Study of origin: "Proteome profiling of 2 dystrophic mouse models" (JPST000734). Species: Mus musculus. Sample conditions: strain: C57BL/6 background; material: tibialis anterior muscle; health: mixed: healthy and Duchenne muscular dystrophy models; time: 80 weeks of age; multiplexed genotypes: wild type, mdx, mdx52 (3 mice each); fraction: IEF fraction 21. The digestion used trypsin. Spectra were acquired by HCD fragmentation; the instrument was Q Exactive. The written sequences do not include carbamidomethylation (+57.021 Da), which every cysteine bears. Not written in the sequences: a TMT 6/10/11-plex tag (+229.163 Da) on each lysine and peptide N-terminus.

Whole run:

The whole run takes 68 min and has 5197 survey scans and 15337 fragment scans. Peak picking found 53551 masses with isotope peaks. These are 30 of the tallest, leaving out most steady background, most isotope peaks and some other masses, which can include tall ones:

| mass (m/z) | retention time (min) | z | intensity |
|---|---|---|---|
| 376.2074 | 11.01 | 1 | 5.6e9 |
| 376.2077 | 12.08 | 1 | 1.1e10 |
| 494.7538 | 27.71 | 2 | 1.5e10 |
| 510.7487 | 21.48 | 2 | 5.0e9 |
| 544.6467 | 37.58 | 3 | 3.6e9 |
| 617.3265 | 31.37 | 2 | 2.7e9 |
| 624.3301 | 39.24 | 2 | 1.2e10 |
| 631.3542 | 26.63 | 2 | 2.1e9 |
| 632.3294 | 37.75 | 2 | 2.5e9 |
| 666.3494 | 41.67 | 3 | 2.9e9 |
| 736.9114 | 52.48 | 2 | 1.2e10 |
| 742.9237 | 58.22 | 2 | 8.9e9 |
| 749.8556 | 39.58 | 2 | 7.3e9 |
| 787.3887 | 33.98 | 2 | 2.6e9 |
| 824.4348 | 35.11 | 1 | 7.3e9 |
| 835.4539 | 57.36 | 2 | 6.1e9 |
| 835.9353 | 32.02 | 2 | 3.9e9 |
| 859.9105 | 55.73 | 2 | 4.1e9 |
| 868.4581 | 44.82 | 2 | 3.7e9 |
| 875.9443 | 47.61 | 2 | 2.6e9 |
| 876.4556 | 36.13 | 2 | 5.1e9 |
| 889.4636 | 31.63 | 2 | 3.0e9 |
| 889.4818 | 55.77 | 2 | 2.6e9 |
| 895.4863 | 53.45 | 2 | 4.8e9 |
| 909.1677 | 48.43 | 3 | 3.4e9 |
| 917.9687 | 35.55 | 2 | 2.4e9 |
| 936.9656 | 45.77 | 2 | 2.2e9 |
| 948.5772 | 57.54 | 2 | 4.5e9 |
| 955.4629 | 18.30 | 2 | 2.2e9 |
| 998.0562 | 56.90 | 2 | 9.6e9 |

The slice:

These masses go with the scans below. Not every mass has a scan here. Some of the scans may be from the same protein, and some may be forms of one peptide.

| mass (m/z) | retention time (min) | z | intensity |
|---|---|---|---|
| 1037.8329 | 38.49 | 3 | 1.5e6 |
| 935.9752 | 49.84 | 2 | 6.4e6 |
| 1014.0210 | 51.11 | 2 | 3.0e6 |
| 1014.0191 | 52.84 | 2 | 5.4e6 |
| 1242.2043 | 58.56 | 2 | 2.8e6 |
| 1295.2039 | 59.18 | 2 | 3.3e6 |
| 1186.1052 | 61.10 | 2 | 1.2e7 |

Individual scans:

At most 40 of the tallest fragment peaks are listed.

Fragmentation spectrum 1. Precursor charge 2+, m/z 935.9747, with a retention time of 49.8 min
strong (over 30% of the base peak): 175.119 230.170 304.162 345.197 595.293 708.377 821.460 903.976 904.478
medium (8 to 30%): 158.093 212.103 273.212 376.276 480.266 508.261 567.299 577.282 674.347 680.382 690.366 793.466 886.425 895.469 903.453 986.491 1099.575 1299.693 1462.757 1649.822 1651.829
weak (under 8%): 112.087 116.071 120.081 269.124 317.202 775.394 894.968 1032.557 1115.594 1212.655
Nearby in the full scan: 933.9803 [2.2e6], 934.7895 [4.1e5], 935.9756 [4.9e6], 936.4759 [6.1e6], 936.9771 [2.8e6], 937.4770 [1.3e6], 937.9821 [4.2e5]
Assigned peaks: 112.087: imm. R-17, 158.093: y1-17, 175.119: y1, 230.170: tag ion, 304.162: y2, 317.202: a1, 345.197: b1, 480.266: a2, 508.261: b2, 567.299: a3, 577.282: b3-18, 595.293: b3, 674.347: y5, 680.382: a4, 690.366: b4-18, 708.377: b4, 775.394: y6, 793.466: a5, 821.460: b5, 886.425: y7-17, 903.453: y7, 903.976: precursor-64^2, 904.478: precursor-64^2 M+1, 986.491: y8-64, 1032.557: b7-64, 1099.575: y9-64, 1212.655: y10-64, 1299.693: y11-64, 1462.757: y12-64
Leading candidate: DYSLIM(+15.99)QTLQEER - very high

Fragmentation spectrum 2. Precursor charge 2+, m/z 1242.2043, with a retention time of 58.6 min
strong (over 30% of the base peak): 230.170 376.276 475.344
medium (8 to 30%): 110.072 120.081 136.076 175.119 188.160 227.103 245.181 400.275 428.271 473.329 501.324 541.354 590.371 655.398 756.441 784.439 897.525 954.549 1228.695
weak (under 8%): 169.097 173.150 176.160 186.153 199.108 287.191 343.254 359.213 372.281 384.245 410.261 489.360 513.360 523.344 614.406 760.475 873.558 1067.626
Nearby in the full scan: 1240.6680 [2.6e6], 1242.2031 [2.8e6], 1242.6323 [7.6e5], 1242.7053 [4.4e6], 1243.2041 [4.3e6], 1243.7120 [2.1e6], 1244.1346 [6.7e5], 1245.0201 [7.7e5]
Assigned peaks: 199.108: internal TP, 227.103: internal PE, 230.170: tag ion, 400.275: a2, 410.261: b2-18, 428.271: b2, 475.344: y2, 513.360: a3, 523.344: b3-18, 541.354: b3, 590.371: y3, 655.398: b4, 756.441: a5, 760.475: y5, 784.439: b5, 873.558: y6, 897.525: b6, 954.549: b7, 1067.626: b8, 1228.695: y9
Leading candidate: PTLNELGISTPEELGLDKV - very high

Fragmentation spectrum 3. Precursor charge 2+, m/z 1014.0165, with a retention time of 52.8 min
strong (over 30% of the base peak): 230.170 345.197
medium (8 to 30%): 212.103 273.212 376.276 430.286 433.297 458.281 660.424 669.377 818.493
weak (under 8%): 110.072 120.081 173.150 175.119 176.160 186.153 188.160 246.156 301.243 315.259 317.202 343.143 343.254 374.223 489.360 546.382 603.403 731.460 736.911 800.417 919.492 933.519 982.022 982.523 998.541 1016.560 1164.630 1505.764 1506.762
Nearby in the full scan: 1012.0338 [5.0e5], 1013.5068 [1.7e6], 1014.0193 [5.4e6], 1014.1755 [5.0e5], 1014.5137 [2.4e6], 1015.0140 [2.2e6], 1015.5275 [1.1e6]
Assigned peaks: 120.081: imm. F, 212.103: internal PN, 230.170: tag ion, 317.202: a1, 343.143: internal PNM, 345.197: b1, 376.276: y1, 430.286: a2, 433.297: y2, 458.281: b2, 546.382: y3, 603.403: y4, 660.424: y5, 669.377: b4, 731.460: y6, 800.417: b5, 818.493: y7, 933.519: y8, 982.022: precursor-64^2, 982.523: precursor-64^2 M+1, 1016.560: y9-64, 1505.764: y13-64, 1506.762: y13-64 M+1
Leading candidate: DIPNMFM(+15.99)DSAGGLGK - high

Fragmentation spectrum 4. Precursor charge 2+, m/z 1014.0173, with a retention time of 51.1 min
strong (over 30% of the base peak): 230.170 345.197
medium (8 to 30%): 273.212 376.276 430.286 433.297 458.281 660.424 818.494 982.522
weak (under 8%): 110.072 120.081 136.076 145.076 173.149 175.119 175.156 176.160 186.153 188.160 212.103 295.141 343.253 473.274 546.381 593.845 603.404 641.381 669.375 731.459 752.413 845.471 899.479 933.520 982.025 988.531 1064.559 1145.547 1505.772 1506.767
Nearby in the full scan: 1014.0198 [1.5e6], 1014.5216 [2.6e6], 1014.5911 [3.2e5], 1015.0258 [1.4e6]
The same precursor as scan 3, but 2 min earlier. A modification may sit on another residue here, which would move the fragments between the two sites. The peaks in common include that scan's y1, y2, y3, y4, y5, y6, y7 and y8.
Assigned peaks: 120.081: imm. F, 212.103: internal PN, 230.170: tag ion, 345.197: b1, 376.276: y1, 430.286: a2, 433.297: y2, 458.281: b2, 546.381: y3, 603.404: y4, 641.381: a4, 660.424: y5, 669.375: b4, 731.459: y6, 752.413: b5-64, 818.494: y7, 899.479: b6-64, 933.520: y8, 982.025: precursor-64^2, 982.522: precursor-64^2 M+1, 1064.559: y9, 1145.547: b8-64
Leading candidate: DIPNM(+15.99)FMDSAGGLGK - high

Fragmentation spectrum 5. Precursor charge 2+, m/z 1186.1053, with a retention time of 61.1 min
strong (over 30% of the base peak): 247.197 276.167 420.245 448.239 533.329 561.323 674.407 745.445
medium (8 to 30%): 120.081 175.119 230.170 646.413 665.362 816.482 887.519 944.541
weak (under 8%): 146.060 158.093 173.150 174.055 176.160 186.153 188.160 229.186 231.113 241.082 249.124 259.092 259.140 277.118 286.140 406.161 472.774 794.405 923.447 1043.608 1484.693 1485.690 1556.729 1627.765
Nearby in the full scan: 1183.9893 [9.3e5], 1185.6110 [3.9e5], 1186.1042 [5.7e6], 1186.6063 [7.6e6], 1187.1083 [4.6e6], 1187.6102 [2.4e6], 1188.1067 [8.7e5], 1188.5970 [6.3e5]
Assigned peaks: 120.081: imm. F, 158.093: y1-17, 175.119: y1, 230.170: tag ion, 241.082: internal EE-18, 249.124: internal EF-28, 259.092: internal EE, 259.140: y2-17, 276.167: y2, 277.118: internal EF, 286.140: internal GVE, 406.161: internal EFE, 420.245: a1, 448.239: b1, 533.329: a2, 561.323: b2, 646.413: a3, 665.362: y5, 674.407: b3, 745.445: b4, 794.405: y6, 816.482: b5, 887.519: b6, 923.447: y7, 944.541: b7, 1043.608: b8, 1484.693: y12, 1485.690: y12 M+1
Leading candidate: W(+31.99)LLAAAGVEFEEEFLETR - high

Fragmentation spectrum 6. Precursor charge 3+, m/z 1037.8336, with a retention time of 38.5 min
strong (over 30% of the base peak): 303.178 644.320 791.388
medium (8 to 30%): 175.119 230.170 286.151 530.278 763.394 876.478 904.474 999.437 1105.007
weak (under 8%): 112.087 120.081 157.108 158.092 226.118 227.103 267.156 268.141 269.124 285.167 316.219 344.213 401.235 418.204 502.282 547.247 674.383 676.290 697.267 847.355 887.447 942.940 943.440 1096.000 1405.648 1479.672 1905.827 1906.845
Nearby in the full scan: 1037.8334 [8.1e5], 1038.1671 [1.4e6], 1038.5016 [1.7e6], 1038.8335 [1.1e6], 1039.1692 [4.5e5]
Assigned peaks: 112.087: imm. R-17, 120.081: imm. F, 157.108: y1-18, 158.092: y1-17, 175.119: y1, 227.103: internal PE, 230.170: tag ion, 285.167: y2-18, 286.151: y2-17, 303.178: y2, 316.219: a1, 344.213: b1, 401.235: b2, 418.204: y3, 502.282: a3, 530.278: b3, 547.247: y4, 644.320: b4, 676.290: y5, 697.267: internal PPEEED, 763.394: a5, 791.388: b5, 876.478: a6, 887.447: b6-17, 904.474: b6, 942.940: y16^2, 999.437: y8, 1096.000: y19-17^2
Leading candidate: NGENFIPPENETQGSLRPPEEEDQR - very high

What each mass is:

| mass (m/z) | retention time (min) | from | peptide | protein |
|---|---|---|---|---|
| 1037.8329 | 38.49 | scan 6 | NGENFIPPENETQGSLRPPEEEDQR | Nes |
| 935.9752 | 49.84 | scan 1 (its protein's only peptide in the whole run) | DYSLIM(+15.99)QTLQEER | Tmcc1 (rests on one peptide) |
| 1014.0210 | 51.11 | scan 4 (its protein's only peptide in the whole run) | DIPNM(+15.99)FMDSAGGLGK | Erlin2 (rests on one peptide) |
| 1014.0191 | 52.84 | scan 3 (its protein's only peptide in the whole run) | DIPNMFM(+15.99)DSAGGLGK | Erlin2 (rests on one peptide) |
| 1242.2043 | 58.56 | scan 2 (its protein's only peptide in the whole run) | PTLNELGISTPEELGLDKV | Cox5a (rests on one peptide) |
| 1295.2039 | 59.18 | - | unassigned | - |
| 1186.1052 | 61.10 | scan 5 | W(+31.99)LLAAAGVEFEEEFLETR | Gsta4 |